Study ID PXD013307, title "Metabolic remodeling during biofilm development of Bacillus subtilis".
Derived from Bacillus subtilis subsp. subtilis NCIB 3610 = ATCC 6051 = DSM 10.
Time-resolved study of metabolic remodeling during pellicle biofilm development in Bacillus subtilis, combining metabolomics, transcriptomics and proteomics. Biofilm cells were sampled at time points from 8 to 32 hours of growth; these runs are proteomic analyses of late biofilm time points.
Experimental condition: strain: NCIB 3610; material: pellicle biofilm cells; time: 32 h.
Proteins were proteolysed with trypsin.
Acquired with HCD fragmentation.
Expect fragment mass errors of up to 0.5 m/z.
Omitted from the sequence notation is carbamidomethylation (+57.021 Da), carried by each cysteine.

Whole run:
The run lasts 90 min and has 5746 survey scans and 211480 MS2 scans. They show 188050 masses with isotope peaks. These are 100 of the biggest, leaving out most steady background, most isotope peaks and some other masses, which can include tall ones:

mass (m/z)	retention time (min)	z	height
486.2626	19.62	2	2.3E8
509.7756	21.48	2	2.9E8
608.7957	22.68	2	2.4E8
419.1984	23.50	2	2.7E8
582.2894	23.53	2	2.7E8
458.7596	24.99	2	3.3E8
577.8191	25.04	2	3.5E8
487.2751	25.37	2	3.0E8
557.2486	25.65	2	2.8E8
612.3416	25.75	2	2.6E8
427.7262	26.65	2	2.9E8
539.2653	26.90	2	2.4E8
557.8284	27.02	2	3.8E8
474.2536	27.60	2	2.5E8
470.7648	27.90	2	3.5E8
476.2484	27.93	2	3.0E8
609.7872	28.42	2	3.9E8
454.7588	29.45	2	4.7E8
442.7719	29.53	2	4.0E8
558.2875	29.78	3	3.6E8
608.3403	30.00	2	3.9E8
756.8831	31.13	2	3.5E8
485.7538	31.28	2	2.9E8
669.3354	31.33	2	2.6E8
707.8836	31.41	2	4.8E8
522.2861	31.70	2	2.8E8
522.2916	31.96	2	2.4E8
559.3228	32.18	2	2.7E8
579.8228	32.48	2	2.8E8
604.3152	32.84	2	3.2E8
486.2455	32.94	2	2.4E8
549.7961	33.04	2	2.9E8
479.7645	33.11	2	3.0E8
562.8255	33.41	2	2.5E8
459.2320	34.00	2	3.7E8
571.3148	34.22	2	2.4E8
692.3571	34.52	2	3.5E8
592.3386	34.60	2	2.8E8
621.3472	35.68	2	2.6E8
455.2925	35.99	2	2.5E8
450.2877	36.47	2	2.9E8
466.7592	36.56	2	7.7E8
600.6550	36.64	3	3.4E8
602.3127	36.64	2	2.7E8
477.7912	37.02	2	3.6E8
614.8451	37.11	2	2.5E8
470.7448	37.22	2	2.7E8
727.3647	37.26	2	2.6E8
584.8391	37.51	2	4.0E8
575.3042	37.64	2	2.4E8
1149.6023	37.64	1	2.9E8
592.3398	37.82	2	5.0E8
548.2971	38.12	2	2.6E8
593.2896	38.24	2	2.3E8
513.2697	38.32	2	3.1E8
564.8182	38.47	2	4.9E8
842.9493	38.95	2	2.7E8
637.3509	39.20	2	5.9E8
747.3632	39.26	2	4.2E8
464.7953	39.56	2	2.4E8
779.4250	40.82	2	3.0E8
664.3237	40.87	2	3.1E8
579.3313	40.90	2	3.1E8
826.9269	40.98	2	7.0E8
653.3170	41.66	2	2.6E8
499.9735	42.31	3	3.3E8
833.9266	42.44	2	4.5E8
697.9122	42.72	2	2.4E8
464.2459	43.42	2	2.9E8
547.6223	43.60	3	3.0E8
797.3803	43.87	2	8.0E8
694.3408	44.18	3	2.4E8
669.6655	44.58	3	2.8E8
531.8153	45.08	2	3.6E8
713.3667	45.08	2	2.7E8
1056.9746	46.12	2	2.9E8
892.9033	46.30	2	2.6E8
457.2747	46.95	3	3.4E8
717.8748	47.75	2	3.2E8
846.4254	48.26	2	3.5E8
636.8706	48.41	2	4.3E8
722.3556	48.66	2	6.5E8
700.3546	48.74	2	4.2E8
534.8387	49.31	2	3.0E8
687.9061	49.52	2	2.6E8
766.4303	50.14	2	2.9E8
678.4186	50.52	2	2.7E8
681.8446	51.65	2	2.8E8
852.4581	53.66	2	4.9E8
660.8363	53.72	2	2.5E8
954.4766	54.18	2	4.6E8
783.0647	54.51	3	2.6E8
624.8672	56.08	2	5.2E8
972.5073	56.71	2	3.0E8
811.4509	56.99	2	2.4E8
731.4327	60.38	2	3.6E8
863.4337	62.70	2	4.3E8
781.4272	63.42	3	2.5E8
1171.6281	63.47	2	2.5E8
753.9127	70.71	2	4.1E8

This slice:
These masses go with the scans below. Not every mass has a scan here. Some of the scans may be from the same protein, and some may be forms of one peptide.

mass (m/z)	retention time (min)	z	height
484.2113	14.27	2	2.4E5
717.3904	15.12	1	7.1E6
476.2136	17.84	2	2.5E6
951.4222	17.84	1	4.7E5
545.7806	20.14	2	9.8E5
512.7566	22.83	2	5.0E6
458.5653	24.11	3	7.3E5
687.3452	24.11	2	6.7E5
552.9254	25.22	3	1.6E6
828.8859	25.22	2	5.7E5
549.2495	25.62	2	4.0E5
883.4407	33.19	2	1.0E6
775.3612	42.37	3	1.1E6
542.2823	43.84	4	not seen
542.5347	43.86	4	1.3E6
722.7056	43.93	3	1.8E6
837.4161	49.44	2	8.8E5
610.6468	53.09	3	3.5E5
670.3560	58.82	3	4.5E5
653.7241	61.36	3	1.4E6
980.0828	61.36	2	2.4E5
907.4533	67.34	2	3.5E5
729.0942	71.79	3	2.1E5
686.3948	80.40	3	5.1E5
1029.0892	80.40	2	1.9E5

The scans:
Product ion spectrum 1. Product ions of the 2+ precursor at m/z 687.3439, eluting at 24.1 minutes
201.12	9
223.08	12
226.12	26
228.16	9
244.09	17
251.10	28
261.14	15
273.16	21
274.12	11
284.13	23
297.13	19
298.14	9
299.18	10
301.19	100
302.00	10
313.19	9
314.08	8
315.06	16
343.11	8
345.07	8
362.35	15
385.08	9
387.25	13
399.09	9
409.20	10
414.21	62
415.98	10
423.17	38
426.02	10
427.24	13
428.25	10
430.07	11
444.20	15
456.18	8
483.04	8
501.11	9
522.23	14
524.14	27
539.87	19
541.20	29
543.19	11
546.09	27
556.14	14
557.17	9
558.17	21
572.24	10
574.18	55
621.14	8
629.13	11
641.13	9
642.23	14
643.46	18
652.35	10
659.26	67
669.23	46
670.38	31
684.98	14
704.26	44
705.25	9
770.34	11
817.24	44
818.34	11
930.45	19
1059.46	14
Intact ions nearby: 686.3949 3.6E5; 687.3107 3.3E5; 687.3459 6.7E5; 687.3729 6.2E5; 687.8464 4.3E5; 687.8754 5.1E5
Peptide call: ENAEIIYGHTAR
Match confidence: very strong
Peak identities:
201.12	9	none
223.08	12	none
226.12	26	b2-H2O
228.16	9	none
244.09	17	b2
251.10	28	none
261.14	15	none
273.16	21	none
274.12	11	none
284.13	23	none
297.13	19	b3-H2O
298.14	9	none
299.18	10	none
301.19	100	none
302.00	10	none
313.19	9	none
314.08	8	none
315.06	16	b3
343.11	8	none
345.07	8	none
362.35	15	none
385.08	9	none
387.25	13	none
399.09	9	none
409.20	10	y7++
414.21	62	none
415.98	10	none
423.17	38	none
426.02	10	b4-H2O
427.24	13	none
428.25	10	none
430.07	11	none
444.20	15	b4
456.18	8	none
483.04	8	none
501.11	9	none
522.23	14	none
524.14	27	none
539.87	19	none
541.20	29	y5
543.19	11	none
546.09	27	none
556.14	14	none
557.17	9	b5
558.17	21	none
572.24	10	none
574.18	55	none
621.14	8	none
629.13	11	none
641.13	9	none
642.23	14	none
643.46	18	none
652.35	10	b6-H2O
659.26	67	none
669.23	46	none
670.38	31	none
684.98	14	none
704.26	44	y6
705.25	9	y6 M+1
770.34	11	none
817.24	44	y7
818.34	11	y7 M+1
930.45	19	y8
1059.46	14	y9

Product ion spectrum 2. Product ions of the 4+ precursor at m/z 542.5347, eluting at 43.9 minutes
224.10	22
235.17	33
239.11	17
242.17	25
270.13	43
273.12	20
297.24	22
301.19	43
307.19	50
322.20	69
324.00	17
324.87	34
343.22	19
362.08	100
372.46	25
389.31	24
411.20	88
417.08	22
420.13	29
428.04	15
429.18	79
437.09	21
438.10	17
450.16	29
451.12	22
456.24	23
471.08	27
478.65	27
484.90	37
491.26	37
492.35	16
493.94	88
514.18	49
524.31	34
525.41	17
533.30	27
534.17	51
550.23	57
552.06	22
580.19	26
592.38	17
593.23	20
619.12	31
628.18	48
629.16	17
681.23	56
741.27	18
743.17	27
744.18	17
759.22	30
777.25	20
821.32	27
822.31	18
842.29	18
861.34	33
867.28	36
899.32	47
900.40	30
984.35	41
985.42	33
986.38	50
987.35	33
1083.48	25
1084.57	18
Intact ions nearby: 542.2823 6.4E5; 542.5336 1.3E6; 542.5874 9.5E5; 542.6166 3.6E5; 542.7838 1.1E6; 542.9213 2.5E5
Peptide call: IKPGDFYYVPSGTLHALCK via the M+1 peak
Match confidence: very strong
Peak identities:
224.10	22	b2-H2O
235.17	33	none
239.11	17	none
242.17	25	b2
270.13	43	none
273.12	20	none
297.24	22	none
301.19	43	none
307.19	50	y2
322.20	69	none
324.00	17	none
324.87	34	none
343.22	19	none
362.08	100	y10+++
372.46	25	none
389.31	24	none
411.20	88	b7++
417.08	22	none
420.13	29	y3
428.04	15	none
429.18	79	none
437.09	21	none
438.10	17	none
450.16	29	y8++
451.12	22	none
456.24	23	none
471.08	27	none
478.65	27	none
484.90	37	none
491.26	37	y4
492.35	16	y4 M+1
493.94	88	y9++
514.18	49	none
524.31	34	none
525.41	17	none
533.30	27	b9-H2O++ or y10-H2O++
534.17	51	none
550.23	57	none
552.06	22	none
580.19	26	none
592.38	17	none
593.23	20	none
619.12	31	none
628.18	48	y5
629.16	17	y5 M+1
681.23	56	none
741.27	18	y6
743.17	27	none
744.18	17	none
759.22	30	none
777.25	20	none
821.32	27	b7
822.31	18	b7 M+1
842.29	18	y7
861.34	33	none
867.28	36	none
899.32	47	y8
900.40	30	y8 M+1
984.35	41	b8
985.42	33	none
986.38	50	y9
987.35	33	y9 M+1
1083.48	25	y10 or b9
1084.57	18	none

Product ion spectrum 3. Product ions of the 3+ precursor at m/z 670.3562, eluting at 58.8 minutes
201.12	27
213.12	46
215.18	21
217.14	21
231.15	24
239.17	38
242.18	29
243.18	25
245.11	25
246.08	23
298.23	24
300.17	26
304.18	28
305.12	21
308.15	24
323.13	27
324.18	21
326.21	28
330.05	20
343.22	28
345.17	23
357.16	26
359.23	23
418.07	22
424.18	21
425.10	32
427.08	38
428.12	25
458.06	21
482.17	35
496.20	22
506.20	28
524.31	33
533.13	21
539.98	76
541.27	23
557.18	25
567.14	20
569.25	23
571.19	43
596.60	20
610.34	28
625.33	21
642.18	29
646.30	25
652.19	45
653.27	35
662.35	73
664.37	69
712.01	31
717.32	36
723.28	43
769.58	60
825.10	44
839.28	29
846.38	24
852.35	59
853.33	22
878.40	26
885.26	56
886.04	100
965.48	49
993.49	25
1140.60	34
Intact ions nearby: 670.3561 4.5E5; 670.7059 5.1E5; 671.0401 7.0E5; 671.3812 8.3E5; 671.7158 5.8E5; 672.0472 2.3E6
Peptide call: ETLQDVMNLLELQHAVR
Match confidence: very strong
Peak identities:
201.12	27	none
213.12	46	none
215.18	21	none
217.14	21	none
231.15	24	b2
239.17	38	none
242.18	29	none
243.18	25	none
245.11	25	none
246.08	23	none
298.23	24	none
300.17	26	none
304.18	28	none
305.12	21	none
308.15	24	none
323.13	27	none
324.18	21	none
326.21	28	none
330.05	20	none
343.22	28	none
345.17	23	y3
357.16	26	none
359.23	23	none
418.07	22	none
424.18	21	none
425.10	32	none
427.08	38	none
428.12	25	none
458.06	21	none
482.17	35	y4
496.20	22	none
506.20	28	none
524.31	33	none
533.13	21	none
539.98	76	y9++
541.27	23	none
557.18	25	none
567.14	20	none
569.25	23	b5-H2O
571.19	43	none
596.60	20	y10++
610.34	28	y5
625.33	21	none
642.18	29	none
646.30	25	none
652.19	45	none
653.27	35	none
662.35	73	y11++
664.37	69	prec-H2O+++
712.01	31	y12++
717.32	36	none
723.28	43	y6
769.58	60	y13++
825.10	44	none
839.28	29	none
846.38	24	none
852.35	59	y7
853.33	22	y7 M+1
878.40	26	none
885.26	56	none
886.04	100	none
965.48	49	y8
993.49	25	none
1140.60	34	none

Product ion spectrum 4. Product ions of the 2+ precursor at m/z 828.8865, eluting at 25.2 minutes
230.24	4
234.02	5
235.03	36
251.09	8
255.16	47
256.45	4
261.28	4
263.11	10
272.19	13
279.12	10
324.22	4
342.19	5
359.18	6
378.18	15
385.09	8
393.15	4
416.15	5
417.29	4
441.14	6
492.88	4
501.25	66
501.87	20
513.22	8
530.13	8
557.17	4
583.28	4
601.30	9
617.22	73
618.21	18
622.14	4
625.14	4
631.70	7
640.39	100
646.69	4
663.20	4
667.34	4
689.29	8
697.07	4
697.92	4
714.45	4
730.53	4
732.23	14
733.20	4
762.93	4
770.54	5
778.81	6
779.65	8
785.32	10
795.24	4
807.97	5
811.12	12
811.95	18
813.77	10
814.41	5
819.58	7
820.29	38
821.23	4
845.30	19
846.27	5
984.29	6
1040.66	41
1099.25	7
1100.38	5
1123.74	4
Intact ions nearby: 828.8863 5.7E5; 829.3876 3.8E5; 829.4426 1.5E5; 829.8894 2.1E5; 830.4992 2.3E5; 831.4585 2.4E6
Peptide call: VYDYDRLDSNGSPR
Match confidence: very strong
Peak identities:
230.24	4	none
234.02	5	none
235.03	36	a2
251.09	8	none
255.16	47	y2-NH3
256.45	4	none
261.28	4	none
263.11	10	b2
272.19	13	y2
279.12	10	none
324.22	4	none
342.19	5	y3-NH3
359.18	6	y3
378.18	15	b3
385.09	8	none
393.15	4	none
416.15	5	y4
417.29	4	none
441.14	6	none
492.88	4	none
501.25	66	y9++
501.87	20	none
513.22	8	none
530.13	8	y5
557.17	4	none
583.28	4	none
601.30	9	none
617.22	73	y6
618.21	18	y6 M+1
622.14	4	none
625.14	4	none
631.70	7	none
640.39	100	y11++
646.69	4	none
663.20	4	none
667.34	4	none
689.29	8	none
697.07	4	none
697.92	4	none
714.45	4	none
730.53	4	none
732.23	14	y7
733.20	4	y7 M+1
762.93	4	none
770.54	5	none
778.81	6	none
779.65	8	none
785.32	10	none
795.24	4	b6-NH3
807.97	5	none
811.12	12	none
811.95	18	none
813.77	10	none
814.41	5	none
819.58	7	none
820.29	38	prec-H2O++
821.23	4	none
845.30	19	y8
846.27	5	y8 M+1
984.29	6	none
1040.66	41	b8
1099.25	7	none
1100.38	5	none
1123.74	4	none

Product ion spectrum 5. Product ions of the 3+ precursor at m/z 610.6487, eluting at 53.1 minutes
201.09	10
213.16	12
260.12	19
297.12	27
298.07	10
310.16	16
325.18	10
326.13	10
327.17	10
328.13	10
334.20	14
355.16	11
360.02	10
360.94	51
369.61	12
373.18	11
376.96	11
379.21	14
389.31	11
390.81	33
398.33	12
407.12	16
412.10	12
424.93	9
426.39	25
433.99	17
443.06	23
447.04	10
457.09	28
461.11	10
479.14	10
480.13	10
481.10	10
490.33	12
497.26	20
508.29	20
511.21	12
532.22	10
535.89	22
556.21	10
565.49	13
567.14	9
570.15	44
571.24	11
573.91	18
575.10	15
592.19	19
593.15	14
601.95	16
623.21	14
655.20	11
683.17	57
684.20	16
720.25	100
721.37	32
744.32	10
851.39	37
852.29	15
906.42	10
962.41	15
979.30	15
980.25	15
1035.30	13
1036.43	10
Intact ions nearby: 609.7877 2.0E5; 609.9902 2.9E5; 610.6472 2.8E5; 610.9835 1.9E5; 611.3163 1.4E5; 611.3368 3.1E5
Peptide call: GDHFILPAQMPDFTIK
Match confidence: very strong
Peak identities:
201.09	10	none
213.16	12	none
260.12	19	y2
297.12	27	none
298.07	10	none
310.16	16	b3
325.18	10	none
326.13	10	none
327.17	10	none
328.13	10	none
334.20	14	none
355.16	11	none
360.02	10	none
360.94	51	y3 or y6++
369.61	12	none
373.18	11	none
376.96	11	none
379.21	14	none
389.31	11	none
390.81	33	b7++
398.33	12	none
407.12	16	none
412.10	12	none
424.93	9	none
426.39	25	b8++ or y7++
433.99	17	none
443.06	23	none
447.04	10	none
457.09	28	b4
461.11	10	none
479.14	10	none
480.13	10	none
481.10	10	none
490.33	12	y8++ or b9++
497.26	20	none
508.29	20	y4
511.21	12	none
532.22	10	none
535.89	22	none
556.21	10	none
565.49	13	none
567.14	9	none
570.15	44	b5
571.24	11	b5 M+1
573.91	18	none
575.10	15	none
592.19	19	none
593.15	14	none
601.95	16	none
623.21	14	y5
655.20	11	none
683.17	57	b6
684.20	16	b6 M+1
720.25	100	y6
721.37	32	y6 M+1
744.32	10	none
851.39	37	y7 or b8
852.29	15	none
906.42	10	none
962.41	15	none
979.30	15	y8 or b9
980.25	15	none
1035.30	13	none
1036.43	10	none

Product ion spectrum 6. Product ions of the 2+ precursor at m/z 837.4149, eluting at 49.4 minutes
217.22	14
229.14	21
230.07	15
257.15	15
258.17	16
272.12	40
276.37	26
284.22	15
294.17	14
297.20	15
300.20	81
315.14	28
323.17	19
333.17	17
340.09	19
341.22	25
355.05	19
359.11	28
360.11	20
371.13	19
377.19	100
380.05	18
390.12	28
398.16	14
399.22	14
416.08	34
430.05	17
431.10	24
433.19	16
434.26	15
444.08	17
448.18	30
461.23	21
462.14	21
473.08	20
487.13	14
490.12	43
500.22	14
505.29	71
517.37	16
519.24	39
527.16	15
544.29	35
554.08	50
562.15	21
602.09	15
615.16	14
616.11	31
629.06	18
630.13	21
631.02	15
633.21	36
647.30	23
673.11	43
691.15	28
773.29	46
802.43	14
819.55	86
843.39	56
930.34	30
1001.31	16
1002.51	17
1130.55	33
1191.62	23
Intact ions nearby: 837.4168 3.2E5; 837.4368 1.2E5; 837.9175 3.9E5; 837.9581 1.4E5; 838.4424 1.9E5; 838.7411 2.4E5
Peptide call: no reliable match

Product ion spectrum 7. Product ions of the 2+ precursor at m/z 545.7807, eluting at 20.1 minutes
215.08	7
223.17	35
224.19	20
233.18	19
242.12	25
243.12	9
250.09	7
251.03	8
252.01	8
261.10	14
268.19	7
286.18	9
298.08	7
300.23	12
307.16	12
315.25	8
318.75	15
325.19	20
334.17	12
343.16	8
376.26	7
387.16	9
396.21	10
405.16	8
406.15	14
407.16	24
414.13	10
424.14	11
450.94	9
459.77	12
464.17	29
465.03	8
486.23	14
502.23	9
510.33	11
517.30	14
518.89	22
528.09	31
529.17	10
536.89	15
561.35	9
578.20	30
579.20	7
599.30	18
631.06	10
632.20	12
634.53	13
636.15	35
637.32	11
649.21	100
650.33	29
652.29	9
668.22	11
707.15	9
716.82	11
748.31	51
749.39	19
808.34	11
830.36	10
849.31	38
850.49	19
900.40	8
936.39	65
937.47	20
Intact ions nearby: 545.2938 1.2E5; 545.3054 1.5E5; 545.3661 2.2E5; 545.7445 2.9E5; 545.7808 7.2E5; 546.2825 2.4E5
Peptide call: GPSTVANGPYK
Match confidence: very strong
Peak identities:
215.08	7	none
223.17	35	none
224.19	20	none
233.18	19	none
242.12	25	b3
243.12	9	none
250.09	7	none
251.03	8	none
252.01	8	none
261.10	14	none
268.19	7	none
286.18	9	none
298.08	7	none
300.23	12	none
307.16	12	none
315.25	8	a4
318.75	15	none
325.19	20	y6++ or b4-H2O
334.17	12	none
343.16	8	b4
376.26	7	none
387.16	9	none
396.21	10	none
405.16	8	none
406.15	14	none
407.16	24	y3
414.13	10	none
424.14	11	b5-H2O
450.94	9	none
459.77	12	none
464.17	29	y4
465.03	8	y4 M+1
486.23	14	none
502.23	9	none
510.33	11	none
517.30	14	y10++
518.89	22	none
528.09	31	none
529.17	10	none
536.89	15	prec-H2O++
561.35	9	none
578.20	30	y5
579.20	7	y5 M+1
599.30	18	none
631.06	10	none
632.20	12	y6-NH3
634.53	13	none
636.15	35	none
637.32	11	none
649.21	100	y6
650.33	29	y6 M+1
652.29	9	none
668.22	11	none
707.15	9	none
716.82	11	none
748.31	51	y7
749.39	19	y7 M+1
808.34	11	none
830.36	10	none
849.31	38	y8
850.49	19	y8 M+1
900.40	8	none
936.39	65	y9
937.47	20	y9 M+1

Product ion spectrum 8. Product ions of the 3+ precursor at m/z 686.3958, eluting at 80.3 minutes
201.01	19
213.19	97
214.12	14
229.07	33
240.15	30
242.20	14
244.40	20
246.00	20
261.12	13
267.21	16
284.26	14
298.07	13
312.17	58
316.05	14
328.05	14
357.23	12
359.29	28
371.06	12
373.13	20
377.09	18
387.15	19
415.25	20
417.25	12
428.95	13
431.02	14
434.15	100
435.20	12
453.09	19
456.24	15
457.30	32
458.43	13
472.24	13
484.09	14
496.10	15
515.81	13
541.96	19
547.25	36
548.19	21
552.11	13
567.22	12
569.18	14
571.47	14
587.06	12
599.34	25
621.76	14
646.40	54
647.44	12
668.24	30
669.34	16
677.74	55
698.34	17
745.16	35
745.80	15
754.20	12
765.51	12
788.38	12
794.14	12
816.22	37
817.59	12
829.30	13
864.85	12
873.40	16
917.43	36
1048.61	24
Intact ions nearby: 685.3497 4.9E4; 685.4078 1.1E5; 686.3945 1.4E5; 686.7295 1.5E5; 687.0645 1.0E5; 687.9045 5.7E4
Peptide call: VLVPAAFPTLMTAVVLGMAR
Match confidence: very strong
Peak identities:
201.01	19	none
213.19	97	b2
214.12	14	none
229.07	33	y2-NH3
240.15	30	none
242.20	14	none
244.40	20	none
246.00	20	y2
261.12	13	none
267.21	16	none
284.26	14	a3
298.07	13	none
312.17	58	b3
316.05	14	none
328.05	14	none
357.23	12	none
359.29	28	none
371.06	12	none
373.13	20	none
377.09	18	y3
387.15	19	none
415.25	20	none
417.25	12	none
428.95	13	none
431.02	14	none
434.15	100	y4
435.20	12	y4 M+1
453.09	19	none
456.24	15	none
457.30	32	none
458.43	13	none
472.24	13	none
484.09	14	none
496.10	15	none
515.81	13	none
541.96	19	none
547.25	36	y5
548.19	21	none
552.11	13	none
567.22	12	none
569.18	14	none
571.47	14	none
587.06	12	none
599.34	25	none
621.76	14	none
646.40	54	y6
647.44	12	y6 M+1
668.24	30	none
669.34	16	none
677.74	55	none
698.34	17	b7
745.16	35	y7
745.80	15	none
754.20	12	y14++
765.51	12	none
788.38	12	none
794.14	12	none
816.22	37	y8
817.59	12	none
829.30	13	none
864.85	12	none
873.40	16	y17++
917.43	36	y9
1048.61	24	y10

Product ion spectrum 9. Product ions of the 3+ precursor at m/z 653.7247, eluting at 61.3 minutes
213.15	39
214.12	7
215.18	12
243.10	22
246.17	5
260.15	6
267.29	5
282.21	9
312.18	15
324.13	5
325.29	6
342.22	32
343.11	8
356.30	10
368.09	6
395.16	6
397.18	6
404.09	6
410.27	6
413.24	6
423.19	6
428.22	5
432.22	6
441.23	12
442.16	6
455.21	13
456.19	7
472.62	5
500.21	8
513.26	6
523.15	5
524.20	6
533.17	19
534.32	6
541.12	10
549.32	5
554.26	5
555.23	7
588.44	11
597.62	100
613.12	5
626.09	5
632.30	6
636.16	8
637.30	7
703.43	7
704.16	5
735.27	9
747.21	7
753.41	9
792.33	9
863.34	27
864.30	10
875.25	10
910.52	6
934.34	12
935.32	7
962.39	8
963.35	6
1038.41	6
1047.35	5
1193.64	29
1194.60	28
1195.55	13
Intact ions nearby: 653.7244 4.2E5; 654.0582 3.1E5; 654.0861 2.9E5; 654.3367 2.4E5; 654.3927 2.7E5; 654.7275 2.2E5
Peptide call: VLELVVIPADHSIAELLK
Match confidence: very strong
Peak identities:
213.15	39	b2
214.12	7	none
215.18	12	none
243.10	22	y2-NH3
246.17	5	none
260.15	6	y2
267.29	5	none
282.21	9	none
312.18	15	none
324.13	5	b3-H2O
325.29	6	none
342.22	32	b3
343.11	8	none
356.30	10	y3-NH3
368.09	6	none
395.16	6	none
397.18	6	none
404.09	6	none
410.27	6	none
413.24	6	none
423.19	6	none
428.22	5	none
432.22	6	none
441.23	12	none
442.16	6	none
455.21	13	b4
456.19	7	none
472.62	5	none
500.21	8	none
513.26	6	y9++
523.15	5	none
524.20	6	none
533.17	19	none
534.32	6	none
541.12	10	none
549.32	5	none
554.26	5	b5
555.23	7	y5-H2O
588.44	11	y11-H2O++
597.62	100	y11++
613.12	5	none
626.09	5	none
632.30	6	none
636.16	8	none
637.30	7	none
703.43	7	y13++
704.16	5	none
735.27	9	none
747.21	7	none
753.41	9	y14++
792.33	9	none
863.34	27	b8
864.30	10	b8 M+1
875.25	10	none
910.52	6	y8
934.34	12	b9
935.32	7	b9 M+1
962.39	8	none
963.35	6	none
1038.41	6	none
1047.35	5	none
1193.64	29	y11
1194.60	28	none
1195.55	13	none

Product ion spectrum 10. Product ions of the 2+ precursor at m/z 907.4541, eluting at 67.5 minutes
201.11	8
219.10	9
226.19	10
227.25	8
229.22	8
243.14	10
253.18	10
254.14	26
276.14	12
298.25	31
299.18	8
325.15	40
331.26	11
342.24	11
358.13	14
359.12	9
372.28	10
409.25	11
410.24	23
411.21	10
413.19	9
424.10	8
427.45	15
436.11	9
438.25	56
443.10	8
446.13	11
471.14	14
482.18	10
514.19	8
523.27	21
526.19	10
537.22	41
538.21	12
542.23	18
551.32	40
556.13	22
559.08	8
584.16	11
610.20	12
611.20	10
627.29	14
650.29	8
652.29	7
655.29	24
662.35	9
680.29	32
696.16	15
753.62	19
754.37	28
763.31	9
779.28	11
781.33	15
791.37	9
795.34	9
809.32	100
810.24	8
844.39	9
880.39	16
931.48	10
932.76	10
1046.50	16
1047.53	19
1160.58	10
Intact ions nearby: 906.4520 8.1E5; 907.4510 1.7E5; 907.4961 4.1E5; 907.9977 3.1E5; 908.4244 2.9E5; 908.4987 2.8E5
Peptide call: no reliable match

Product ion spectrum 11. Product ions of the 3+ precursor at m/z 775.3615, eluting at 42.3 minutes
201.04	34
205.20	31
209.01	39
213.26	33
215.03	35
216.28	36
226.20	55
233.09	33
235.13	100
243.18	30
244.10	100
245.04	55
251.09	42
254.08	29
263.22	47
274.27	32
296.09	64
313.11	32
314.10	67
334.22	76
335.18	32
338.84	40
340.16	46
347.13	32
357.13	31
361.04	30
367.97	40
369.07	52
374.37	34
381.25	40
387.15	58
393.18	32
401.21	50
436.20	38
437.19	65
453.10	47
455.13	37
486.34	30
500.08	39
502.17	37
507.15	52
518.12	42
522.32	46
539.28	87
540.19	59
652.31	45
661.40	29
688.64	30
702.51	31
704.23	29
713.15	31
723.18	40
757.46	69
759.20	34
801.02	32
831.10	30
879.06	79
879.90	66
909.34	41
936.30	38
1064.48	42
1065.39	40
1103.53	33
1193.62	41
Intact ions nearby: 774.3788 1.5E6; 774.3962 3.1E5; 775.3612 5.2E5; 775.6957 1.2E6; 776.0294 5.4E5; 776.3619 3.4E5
Peptide call: FGYSIPSESTGECWAISAHPK
Match confidence: very strong
Peak identities:
201.04	34	none
205.20	31	none
209.01	39	none
213.26	33	none
215.03	35	none
216.28	36	none
226.20	55	none
233.09	33	none
235.13	100	none
243.18	30	none
244.10	100	y2
245.04	55	none
251.09	42	none
254.08	29	none
263.22	47	none
274.27	32	none
296.09	64	none
313.11	32	none
314.10	67	none
334.22	76	none
335.18	32	none
338.84	40	none
340.16	46	a3
347.13	32	none
357.13	31	none
361.04	30	none
367.97	40	b3
369.07	52	none
374.37	34	none
381.25	40	y3
387.15	58	none
393.18	32	none
401.21	50	none
436.20	38	none
437.19	65	none
453.10	47	y12+++
455.13	37	b4
486.34	30	none
500.08	39	none
502.17	37	none
507.15	52	none
518.12	42	none
522.32	46	none
539.28	87	y5
540.19	59	none
652.31	45	y6
661.40	29	none
688.64	30	none
702.51	31	none
704.23	29	none
713.15	31	none
723.18	40	y7
757.46	69	none
759.20	34	none
801.02	32	none
831.10	30	none
879.06	79	y16++
879.90	66	none
909.34	41	y8
936.30	38	none
1064.48	42	none
1065.39	40	none
1103.53	33	none
1193.62	41	none

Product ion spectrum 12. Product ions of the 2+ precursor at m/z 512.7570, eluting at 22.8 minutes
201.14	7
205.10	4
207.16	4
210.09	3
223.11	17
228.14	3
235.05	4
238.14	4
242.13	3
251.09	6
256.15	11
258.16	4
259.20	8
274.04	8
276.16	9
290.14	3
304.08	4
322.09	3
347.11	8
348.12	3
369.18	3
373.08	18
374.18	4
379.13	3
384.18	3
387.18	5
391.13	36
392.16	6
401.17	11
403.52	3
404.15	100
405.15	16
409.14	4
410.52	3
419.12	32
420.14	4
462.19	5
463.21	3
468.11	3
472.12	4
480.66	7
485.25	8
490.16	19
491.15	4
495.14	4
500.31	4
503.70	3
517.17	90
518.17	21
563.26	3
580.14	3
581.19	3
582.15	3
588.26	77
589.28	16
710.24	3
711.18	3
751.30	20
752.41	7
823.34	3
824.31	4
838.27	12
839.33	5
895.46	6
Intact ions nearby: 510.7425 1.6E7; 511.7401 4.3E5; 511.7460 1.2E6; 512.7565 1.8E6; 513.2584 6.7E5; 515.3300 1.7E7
Peptide call: EGSYALGATR
Match confidence: very strong
Peak identities:
201.14	7	none
205.10	4	none
207.16	4	none
210.09	3	none
223.11	17	none
228.14	3	none
235.05	4	none
238.14	4	none
242.13	3	none
251.09	6	none
256.15	11	b3-H2O
258.16	4	y2-H2O
259.20	8	y5++
274.04	8	b3
276.16	9	y2
290.14	3	none
304.08	4	none
322.09	3	none
347.11	8	y3
348.12	3	none
369.18	3	none
373.08	18	none
374.18	4	none
379.13	3	none
384.18	3	none
387.18	5	y4-NH3
391.13	36	none
392.16	6	none
401.17	11	none
403.52	3	none
404.15	100	y4
405.15	16	y4 M+1
409.14	4	a4
410.52	3	none
419.12	32	b4-H2O
420.14	4	b4-H2O M+1
462.19	5	none
463.21	3	none
468.11	3	none
472.12	4	none
480.66	7	none
485.25	8	none
490.16	19	b5-H2O
491.15	4	b5-H2O M+1
495.14	4	none
500.31	4	none
503.70	3	none
517.17	90	y5
518.17	21	y5 M+1
563.26	3	none
580.14	3	none
581.19	3	none
582.15	3	none
588.26	77	y6
589.28	16	y6 M+1
710.24	3	none
711.18	3	none
751.30	20	y7
752.41	7	y7 M+1
823.34	3	none
824.31	4	none
838.27	12	y8
839.33	5	y8 M+1
895.46	6	y9

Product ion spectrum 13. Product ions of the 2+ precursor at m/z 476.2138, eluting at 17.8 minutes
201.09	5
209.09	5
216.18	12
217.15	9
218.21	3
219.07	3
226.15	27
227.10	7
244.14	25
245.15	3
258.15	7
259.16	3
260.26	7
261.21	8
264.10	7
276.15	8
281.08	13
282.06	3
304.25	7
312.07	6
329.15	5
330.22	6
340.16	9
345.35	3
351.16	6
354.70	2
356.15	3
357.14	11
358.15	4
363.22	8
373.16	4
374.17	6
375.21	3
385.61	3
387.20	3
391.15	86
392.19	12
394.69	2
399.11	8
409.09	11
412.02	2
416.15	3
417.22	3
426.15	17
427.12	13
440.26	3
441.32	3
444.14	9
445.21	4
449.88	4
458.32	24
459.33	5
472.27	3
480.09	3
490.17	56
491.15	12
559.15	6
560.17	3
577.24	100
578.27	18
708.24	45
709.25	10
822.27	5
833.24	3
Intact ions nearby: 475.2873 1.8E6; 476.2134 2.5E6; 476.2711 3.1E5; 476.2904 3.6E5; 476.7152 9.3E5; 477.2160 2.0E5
Peptide call: ENMSVSER
Match confidence: very strong
Peak identities:
201.09	5	none
209.09	5	none
216.18	12	a2
217.15	9	none
218.21	3	none
219.07	3	none
226.15	27	b2-H2O
227.10	7	none
244.14	25	b2
245.15	3	none
258.15	7	none
259.16	3	none
260.26	7	none
261.21	8	none
264.10	7	none
276.15	8	none
281.08	13	none
282.06	3	none
304.25	7	y2
312.07	6	none
329.15	5	none
330.22	6	none
340.16	9	none
345.35	3	none
351.16	6	none
354.70	2	none
356.15	3	none
357.14	11	b3-H2O
358.15	4	none
363.22	8	none
373.16	4	y3-H2O
374.17	6	y3-NH3
375.21	3	none
385.61	3	none
387.20	3	none
391.15	86	y3
392.19	12	y3 M+1
394.69	2	none
399.11	8	none
409.09	11	none
412.02	2	none
416.15	3	none
417.22	3	none
426.15	17	none
427.12	13	none
440.26	3	none
441.32	3	none
444.14	9	b4-H2O
445.21	4	none
449.88	4	none
458.32	24	none
459.33	5	none
472.27	3	y4-H2O
480.09	3	none
490.17	56	y4
491.15	12	y4 M+1
559.15	6	y5-H2O
560.17	3	none
577.24	100	y5
578.27	18	y5 M+1
708.24	45	y6
709.25	10	y6 M+1
822.27	5	y7
833.24	3	none

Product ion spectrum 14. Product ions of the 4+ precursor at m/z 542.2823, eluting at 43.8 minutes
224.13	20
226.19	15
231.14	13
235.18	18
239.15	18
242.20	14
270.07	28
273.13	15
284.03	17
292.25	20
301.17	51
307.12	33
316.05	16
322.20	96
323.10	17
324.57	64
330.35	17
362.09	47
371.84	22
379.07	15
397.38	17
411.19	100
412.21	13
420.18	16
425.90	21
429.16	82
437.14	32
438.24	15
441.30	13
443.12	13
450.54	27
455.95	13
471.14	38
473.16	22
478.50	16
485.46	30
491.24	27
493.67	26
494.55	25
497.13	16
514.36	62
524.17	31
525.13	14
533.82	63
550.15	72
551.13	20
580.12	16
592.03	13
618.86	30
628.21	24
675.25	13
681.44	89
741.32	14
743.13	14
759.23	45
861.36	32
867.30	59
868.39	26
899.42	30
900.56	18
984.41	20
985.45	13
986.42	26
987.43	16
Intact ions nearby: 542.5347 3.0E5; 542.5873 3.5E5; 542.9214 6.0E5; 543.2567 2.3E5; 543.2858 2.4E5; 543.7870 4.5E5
Peptide call: IKPGDFYYVPSGTLHALCK
Match confidence: very strong
Peak identities:
224.13	20	b2-H2O
226.19	15	none
231.14	13	none
235.18	18	none
239.15	18	none
242.20	14	b2
270.07	28	none
273.13	15	none
284.03	17	none
292.25	20	none
301.17	51	none
307.12	33	y2
316.05	16	none
322.20	96	none
323.10	17	none
324.57	64	none
330.35	17	none
362.09	47	y10+++
371.84	22	none
379.07	15	none
397.38	17	none
411.19	100	b7++
412.21	13	none
420.18	16	y3
425.90	21	none
429.16	82	none
437.14	32	none
438.24	15	none
441.30	13	none
443.12	13	none
450.54	27	none
455.95	13	none
471.14	38	none
473.16	22	y4-H2O
478.50	16	none
485.46	30	none
491.24	27	y4
493.67	26	y9++
494.55	25	none
497.13	16	none
514.36	62	none
524.17	31	none
525.13	14	none
533.82	63	none
550.15	72	none
551.13	20	none
580.12	16	none
592.03	13	y11++
618.86	30	none
628.21	24	y5
675.25	13	none
681.44	89	none
741.32	14	y6
743.13	14	none
759.23	45	none
861.36	32	none
867.30	59	none
868.39	26	none
899.42	30	y8
900.56	18	y8 M+1
984.41	20	b8
985.45	13	b8 M+1
986.42	26	y9
987.43	16	y9 M+1

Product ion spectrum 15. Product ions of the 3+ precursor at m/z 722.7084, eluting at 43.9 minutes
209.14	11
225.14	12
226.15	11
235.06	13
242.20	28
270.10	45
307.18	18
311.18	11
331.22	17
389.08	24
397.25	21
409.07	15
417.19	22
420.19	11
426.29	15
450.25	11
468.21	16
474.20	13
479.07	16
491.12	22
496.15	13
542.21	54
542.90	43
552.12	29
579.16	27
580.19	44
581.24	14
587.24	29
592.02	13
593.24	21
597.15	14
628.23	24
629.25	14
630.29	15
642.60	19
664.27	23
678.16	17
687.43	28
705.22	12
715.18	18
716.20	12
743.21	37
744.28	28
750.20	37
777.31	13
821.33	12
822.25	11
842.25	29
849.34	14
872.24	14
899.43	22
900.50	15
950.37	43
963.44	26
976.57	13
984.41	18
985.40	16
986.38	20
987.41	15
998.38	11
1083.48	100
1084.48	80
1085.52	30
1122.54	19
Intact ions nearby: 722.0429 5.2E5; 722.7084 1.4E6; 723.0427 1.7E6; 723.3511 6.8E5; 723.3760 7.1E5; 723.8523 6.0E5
The same neutral mass as scan 14, at another charge and at about the same time. Recurring here: scan 14's b8, y2, y3, y4, y5, y8, y9 and y11++.
Peptide call: IKPGDFYYVPSGTLHALCK
Match confidence: very strong
Peak identities:
209.14	11	none
225.14	12	b2-NH3
226.15	11	none
235.06	13	none
242.20	28	b2
270.10	45	none
307.18	18	y2
311.18	11	a3
331.22	17	none
389.08	24	none
397.25	21	none
409.07	15	none
417.19	22	none
420.19	11	y3
426.29	15	none
450.25	11	y8++
468.21	16	none
474.20	13	y4-NH3
479.07	16	none
491.12	22	y4
496.15	13	none
542.21	54	y10++ or b9++
542.90	43	none
552.12	29	none
579.16	27	none
580.19	44	none
581.24	14	none
587.24	29	none
592.02	13	y11++
593.24	21	none
597.15	14	none
628.23	24	y5
629.25	14	none
630.29	15	a6
642.60	19	none
664.27	23	none
678.16	17	none
687.43	28	none
705.22	12	none
715.18	18	none
716.20	12	none
743.21	37	none
744.28	28	none
750.20	37	none
777.31	13	none
821.33	12	b7
822.25	11	none
842.25	29	y7
849.34	14	none
872.24	14	none
899.43	22	y8
900.50	15	y8 M+1
950.37	43	none
963.44	26	y17++
976.57	13	none
984.41	18	b8
985.40	16	none
986.38	20	y9
987.41	15	y9 M+1
998.38	11	none
1083.48	100	y10 or b9
1084.48	80	none
1085.52	30	none
1122.54	19	none

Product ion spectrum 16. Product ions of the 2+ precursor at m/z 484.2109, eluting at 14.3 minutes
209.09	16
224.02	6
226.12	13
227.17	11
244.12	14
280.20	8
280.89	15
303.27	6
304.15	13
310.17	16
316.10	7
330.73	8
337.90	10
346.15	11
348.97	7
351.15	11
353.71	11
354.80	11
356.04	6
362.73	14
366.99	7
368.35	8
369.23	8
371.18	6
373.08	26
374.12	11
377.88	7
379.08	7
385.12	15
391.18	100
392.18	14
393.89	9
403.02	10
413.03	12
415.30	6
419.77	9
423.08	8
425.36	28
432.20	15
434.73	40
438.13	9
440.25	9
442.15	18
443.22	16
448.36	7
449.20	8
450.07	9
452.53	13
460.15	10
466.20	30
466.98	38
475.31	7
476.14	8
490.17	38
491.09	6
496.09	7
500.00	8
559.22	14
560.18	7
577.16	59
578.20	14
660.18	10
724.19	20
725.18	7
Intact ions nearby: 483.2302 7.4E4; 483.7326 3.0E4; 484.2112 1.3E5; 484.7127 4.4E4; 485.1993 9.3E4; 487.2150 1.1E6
Compared with scan 13, the neutral mass is about 15.99 Da heavier. Recurring here: scan 13's b2, y2 and y4. Moved by the same mass: scan 13's y6 to 724.19.
Peptide call: ENM(+15.99)SVSER
Match confidence: very strong
Peak identities:
209.09	16	none
224.02	6	none
226.12	13	b2-H2O
227.17	11	none
244.12	14	b2
280.20	8	none
280.89	15	none
303.27	6	none
304.15	13	y2
310.17	16	none
316.10	7	none
330.73	8	none
337.90	10	none
346.15	11	none
348.97	7	none
351.15	11	none
353.71	11	none
354.80	11	none
356.04	6	none
362.73	14	y6++
366.99	7	none
368.35	8	none
369.23	8	none
371.18	6	none
373.08	26	b3-H2O or y3-H2O
374.12	11	none
377.88	7	none
379.08	7	none
385.12	15	none
391.18	100	y3 or b3
392.18	14	none
393.89	9	none
403.02	10	none
413.03	12	none
415.30	6	none
419.77	9	y7++
423.08	8	none
425.36	28	none
432.20	15	none
434.73	40	none
438.13	9	none
440.25	9	none
442.15	18	none
443.22	16	none
448.36	7	none
449.20	8	none
450.07	9	none
452.53	13	none
460.15	10	b4-H2O
466.20	30	none
466.98	38	none
475.31	7	prec-H2O++
476.14	8	none
490.17	38	y4
491.09	6	y4 M+1
496.09	7	none
500.00	8	none
559.22	14	b5-H2O or y5-H2O
560.18	7	none
577.16	59	y5 or b5
578.20	14	none
660.18	10	none
724.19	20	y6
725.18	7	y6 M+1

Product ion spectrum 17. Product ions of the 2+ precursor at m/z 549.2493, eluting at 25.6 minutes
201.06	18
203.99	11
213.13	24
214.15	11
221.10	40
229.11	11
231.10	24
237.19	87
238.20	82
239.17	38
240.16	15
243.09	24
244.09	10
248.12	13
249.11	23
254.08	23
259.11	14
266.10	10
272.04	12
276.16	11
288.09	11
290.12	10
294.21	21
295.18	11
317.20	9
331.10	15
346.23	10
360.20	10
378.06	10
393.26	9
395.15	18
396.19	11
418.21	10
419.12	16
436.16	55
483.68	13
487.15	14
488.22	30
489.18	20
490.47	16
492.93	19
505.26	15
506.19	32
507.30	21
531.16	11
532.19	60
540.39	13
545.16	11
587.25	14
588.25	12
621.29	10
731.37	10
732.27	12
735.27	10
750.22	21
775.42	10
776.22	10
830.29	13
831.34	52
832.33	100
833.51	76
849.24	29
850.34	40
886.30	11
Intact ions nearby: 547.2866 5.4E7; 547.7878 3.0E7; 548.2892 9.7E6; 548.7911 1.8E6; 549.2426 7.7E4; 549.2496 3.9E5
Peptide call: FTVEQSYHS
Match confidence: very strong
Peak identities:
201.06	18	none
203.99	11	none
213.13	24	none
214.15	11	none
221.10	40	a2
229.11	11	none
231.10	24	b2-H2O
237.19	87	none
238.20	82	none
239.17	38	none
240.16	15	none
243.09	24	y2
244.09	10	none
248.12	13	none
249.11	23	b2
254.08	23	none
259.11	14	none
266.10	10	none
272.04	12	none
276.16	11	none
288.09	11	none
290.12	10	none
294.21	21	none
295.18	11	none
317.20	9	none
331.10	15	none
346.23	10	none
360.20	10	none
378.06	10	none
393.26	9	none
395.15	18	none
396.19	11	none
418.21	10	none
419.12	16	none
436.16	55	none
483.68	13	none
487.15	14	none
488.22	30	none
489.18	20	none
490.47	16	none
492.93	19	y4
505.26	15	none
506.19	32	none
507.30	21	none
531.16	11	none
532.19	60	none
540.39	13	prec-H2O++
545.16	11	none
587.25	14	b5-H2O
588.25	12	none
621.29	10	y5
731.37	10	none
732.27	12	none
735.27	10	none
750.22	21	y6
775.42	10	none
776.22	10	none
830.29	13	none
831.34	52	none
832.33	100	none
833.51	76	none
849.24	29	y7
850.34	40	none
886.30	11	none

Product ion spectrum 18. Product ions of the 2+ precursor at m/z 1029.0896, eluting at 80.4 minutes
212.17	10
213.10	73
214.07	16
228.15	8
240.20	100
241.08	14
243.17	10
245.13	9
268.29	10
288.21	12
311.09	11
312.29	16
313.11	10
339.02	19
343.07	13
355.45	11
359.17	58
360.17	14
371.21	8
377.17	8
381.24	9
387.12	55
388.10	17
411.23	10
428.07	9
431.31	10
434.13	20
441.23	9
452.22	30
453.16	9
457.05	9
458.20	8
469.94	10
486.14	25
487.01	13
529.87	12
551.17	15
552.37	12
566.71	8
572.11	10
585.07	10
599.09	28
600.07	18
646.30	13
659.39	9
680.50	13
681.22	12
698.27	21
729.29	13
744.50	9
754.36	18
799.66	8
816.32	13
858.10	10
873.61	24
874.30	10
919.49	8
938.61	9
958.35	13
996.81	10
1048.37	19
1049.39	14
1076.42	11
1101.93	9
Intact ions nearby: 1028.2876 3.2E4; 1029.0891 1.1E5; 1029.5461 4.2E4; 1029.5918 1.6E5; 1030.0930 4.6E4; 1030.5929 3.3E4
Same neutral mass as scan 8, in a different charge state and at about the same time. Shared peaks include scan 8's b3, b7, y3, y4, y6, y8, y10 and y17++.
Peptide call: VLVPAAFPTLMTAVVLGMAR
Match confidence: strong
Peak identities:
212.17	10	none
213.10	73	b2
214.07	16	none
228.15	8	none
240.20	100	none
241.08	14	none
243.17	10	none
245.13	9	none
268.29	10	none
288.21	12	none
311.09	11	none
312.29	16	b3
313.11	10	none
339.02	19	none
343.07	13	none
355.45	11	none
359.17	58	y3-H2O
360.17	14	y3-H2O M+1
371.21	8	none
377.17	8	y3
381.24	9	a4
387.12	55	none
388.10	17	none
411.23	10	none
428.07	9	none
431.31	10	none
434.13	20	y4
441.23	9	none
452.22	30	a5
453.16	9	none
457.05	9	none
458.20	8	none
469.94	10	none
486.14	25	none
487.01	13	none
529.87	12	none
551.17	15	b6
552.37	12	none
566.71	8	none
572.11	10	none
585.07	10	none
599.09	28	none
600.07	18	none
646.30	13	y6
659.39	9	none
680.50	13	y13++ or b7-H2O
681.22	12	none
698.27	21	b7
729.29	13	none
744.50	9	none
754.36	18	none
799.66	8	none
816.32	13	y8
858.10	10	none
873.61	24	y17++
874.30	10	none
919.49	8	none
938.61	9	none
958.35	13	none
996.81	10	none
1048.37	19	y10
1049.39	14	y10 M+1
1076.42	11	none
1101.93	9	none

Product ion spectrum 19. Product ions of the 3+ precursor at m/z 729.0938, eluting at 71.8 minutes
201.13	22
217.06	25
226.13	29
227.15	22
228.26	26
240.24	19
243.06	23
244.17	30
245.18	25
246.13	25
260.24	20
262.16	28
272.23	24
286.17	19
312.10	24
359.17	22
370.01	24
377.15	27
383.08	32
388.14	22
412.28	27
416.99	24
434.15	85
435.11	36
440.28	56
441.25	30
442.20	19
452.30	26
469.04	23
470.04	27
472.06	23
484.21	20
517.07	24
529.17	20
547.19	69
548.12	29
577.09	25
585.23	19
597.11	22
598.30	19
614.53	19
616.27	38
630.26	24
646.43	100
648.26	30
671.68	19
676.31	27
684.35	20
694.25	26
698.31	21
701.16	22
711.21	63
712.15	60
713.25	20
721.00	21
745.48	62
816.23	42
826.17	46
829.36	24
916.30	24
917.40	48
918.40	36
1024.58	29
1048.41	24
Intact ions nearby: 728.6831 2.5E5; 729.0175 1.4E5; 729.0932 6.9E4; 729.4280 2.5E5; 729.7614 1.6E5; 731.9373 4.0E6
Relative to scan 8, this peptide measures about 128.09 Da heavier. The peaks in common include scan 8's y3, y4, y5, y6, y7, y8, y9 and y10. Shifted by that mass: that scan's b3 to 440.28 (b4 here).
Peptide call: KVLVPAAFPTLMTAVVLGMAR
Match confidence: very strong
Peak identities:
201.13	22	none
217.06	25	none
226.13	29	none
227.15	22	none
228.26	26	b2
240.24	19	none
243.06	23	none
244.17	30	none
245.18	25	none
246.13	25	y2
260.24	20	none
262.16	28	none
272.23	24	none
286.17	19	none
312.10	24	none
359.17	22	y3-H2O
370.01	24	none
377.15	27	y3
383.08	32	none
388.14	22	none
412.28	27	none
416.99	24	none
434.15	85	y4
435.11	36	none
440.28	56	b4
441.25	30	none
442.20	19	none
452.30	26	none
469.04	23	none
470.04	27	none
472.06	23	none
484.21	20	none
517.07	24	none
529.17	20	y5-H2O
547.19	69	y5
548.12	29	y5 M+1
577.09	25	none
585.23	19	none
597.11	22	none
598.30	19	none
614.53	19	none
616.27	38	none
630.26	24	none
646.43	100	y6
648.26	30	none
671.68	19	none
676.31	27	none
684.35	20	none
694.25	26	none
698.31	21	none
701.16	22	none
711.21	63	none
712.15	60	none
713.25	20	none
721.00	21	b14++
745.48	62	y7
816.23	42	y8
826.17	46	none
829.36	24	none
916.30	24	none
917.40	48	y9
918.40	36	y9 M+1
1024.58	29	b10
1048.41	24	y10

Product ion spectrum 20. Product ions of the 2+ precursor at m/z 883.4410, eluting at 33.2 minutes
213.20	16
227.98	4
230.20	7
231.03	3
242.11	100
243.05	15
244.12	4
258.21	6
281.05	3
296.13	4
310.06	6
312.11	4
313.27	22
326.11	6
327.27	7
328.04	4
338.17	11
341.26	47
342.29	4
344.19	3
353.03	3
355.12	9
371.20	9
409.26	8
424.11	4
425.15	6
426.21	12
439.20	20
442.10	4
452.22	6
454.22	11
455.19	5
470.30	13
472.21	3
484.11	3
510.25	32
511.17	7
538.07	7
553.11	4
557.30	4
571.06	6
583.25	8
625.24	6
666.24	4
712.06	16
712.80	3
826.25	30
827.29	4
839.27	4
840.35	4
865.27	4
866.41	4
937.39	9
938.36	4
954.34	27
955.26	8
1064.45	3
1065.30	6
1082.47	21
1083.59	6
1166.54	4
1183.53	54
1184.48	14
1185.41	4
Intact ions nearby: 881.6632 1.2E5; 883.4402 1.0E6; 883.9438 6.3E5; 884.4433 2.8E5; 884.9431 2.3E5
Peptide call: GALVLETQQNSDATYR
Match confidence: very strong
Peak identities:
213.20	16	none
227.98	4	none
230.20	7	none
231.03	3	none
242.11	100	b3
243.05	15	none
244.12	4	none
258.21	6	none
281.05	3	none
296.13	4	none
310.06	6	none
312.11	4	none
313.27	22	a4
326.11	6	none
327.27	7	none
328.04	4	none
338.17	11	y2
341.26	47	b4
342.29	4	none
344.19	3	none
353.03	3	none
355.12	9	none
371.20	9	none
409.26	8	none
424.11	4	none
425.15	6	none
426.21	12	a5
439.20	20	y3
442.10	4	none
452.22	6	none
454.22	11	b5
455.19	5	b5 M+1
470.30	13	none
472.21	3	none
484.11	3	none
510.25	32	y4
511.17	7	y4 M+1
538.07	7	none
553.11	4	none
557.30	4	none
571.06	6	none
583.25	8	b6
625.24	6	y5
666.24	4	none
712.06	16	none
712.80	3	none
826.25	30	y7
827.29	4	y7 M+1
839.27	4	none
840.35	4	none
865.27	4	none
866.41	4	none
937.39	9	y8-NH3
938.36	4	y8-NH3 M+1
954.34	27	y8
955.26	8	y8 M+1
1064.45	3	y9-H2O
1065.30	6	none
1082.47	21	y9
1083.59	6	y9 M+1
1166.54	4	y10-NH3
1183.53	54	y10
1184.48	14	y10 M+1
1185.41	4	none

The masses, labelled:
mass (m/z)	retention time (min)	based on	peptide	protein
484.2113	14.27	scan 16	ENM(+15.99)SVSER	yqgH
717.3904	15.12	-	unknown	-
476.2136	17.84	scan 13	ENMSVSER	yqgH
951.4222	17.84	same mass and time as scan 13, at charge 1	ENMSVSER	yqgH
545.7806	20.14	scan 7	GPSTVANGPYK	yvyI
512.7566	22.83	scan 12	EGSYALGATR	yqgH
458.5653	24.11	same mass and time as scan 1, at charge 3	ENAEIIYGHTAR	yvyI
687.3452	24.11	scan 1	ENAEIIYGHTAR	yvyI
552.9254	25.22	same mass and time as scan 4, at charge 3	VYDYDRLDSNGSPR	yvyI
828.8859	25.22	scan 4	VYDYDRLDSNGSPR	yvyI
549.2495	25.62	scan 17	FTVEQSYHS	gamR
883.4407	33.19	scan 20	GALVLETQQNSDATYR	yvyI
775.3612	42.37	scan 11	FGYSIPSESTGECWAISAHPK	yvyI
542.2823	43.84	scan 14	IKPGDFYYVPSGTLHALCK	yvyI
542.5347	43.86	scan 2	IKPGDFYYVPSGTLHALCK via the M+1 peak	yvyI
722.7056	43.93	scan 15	IKPGDFYYVPSGTLHALCK	yvyI
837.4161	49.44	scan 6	unknown	-
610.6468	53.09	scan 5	GDHFILPAQMPDFTIK	yvyI
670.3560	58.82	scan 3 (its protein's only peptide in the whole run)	ETLQDVMNLLELQHAVR	recS (rests on one peptide)
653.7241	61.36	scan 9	VLELVVIPADHSIAELLK	gamR
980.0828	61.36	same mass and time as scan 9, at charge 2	VLELVVIPADHSIAELLK	gamR
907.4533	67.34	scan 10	unknown	-
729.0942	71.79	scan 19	KVLVPAAFPTLMTAVVLGMAR	yqgH
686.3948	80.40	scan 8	VLVPAAFPTLMTAVVLGMAR	yqgH
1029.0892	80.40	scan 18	VLVPAAFPTLMTAVVLGMAR	yqgH

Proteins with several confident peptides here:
- Scans 1, 2, 4, 5, 7, 11, 14, 15 and 20: 7 peptides of Putative mannose-6-phosphate isomerase YvyI (yvyI, P39841). These scans cover residues 26-57, 125-136, 159-207 and 291-306 of its 316 residues.
- Scans 8, 12, 13, 16, 18 and 19: 4 peptides of Probable ABC transporter permease protein YqgH (yqgH, P46339). These scans cover residues 6-13, 197-206 and 212-232 of its 309 residues.
- Scans 9 and 17: 2 peptides of HTH-type transcriptional repressor GamR (gamR, O31459). These scans cover residues 96-113 and 227-235 of its 235 residues.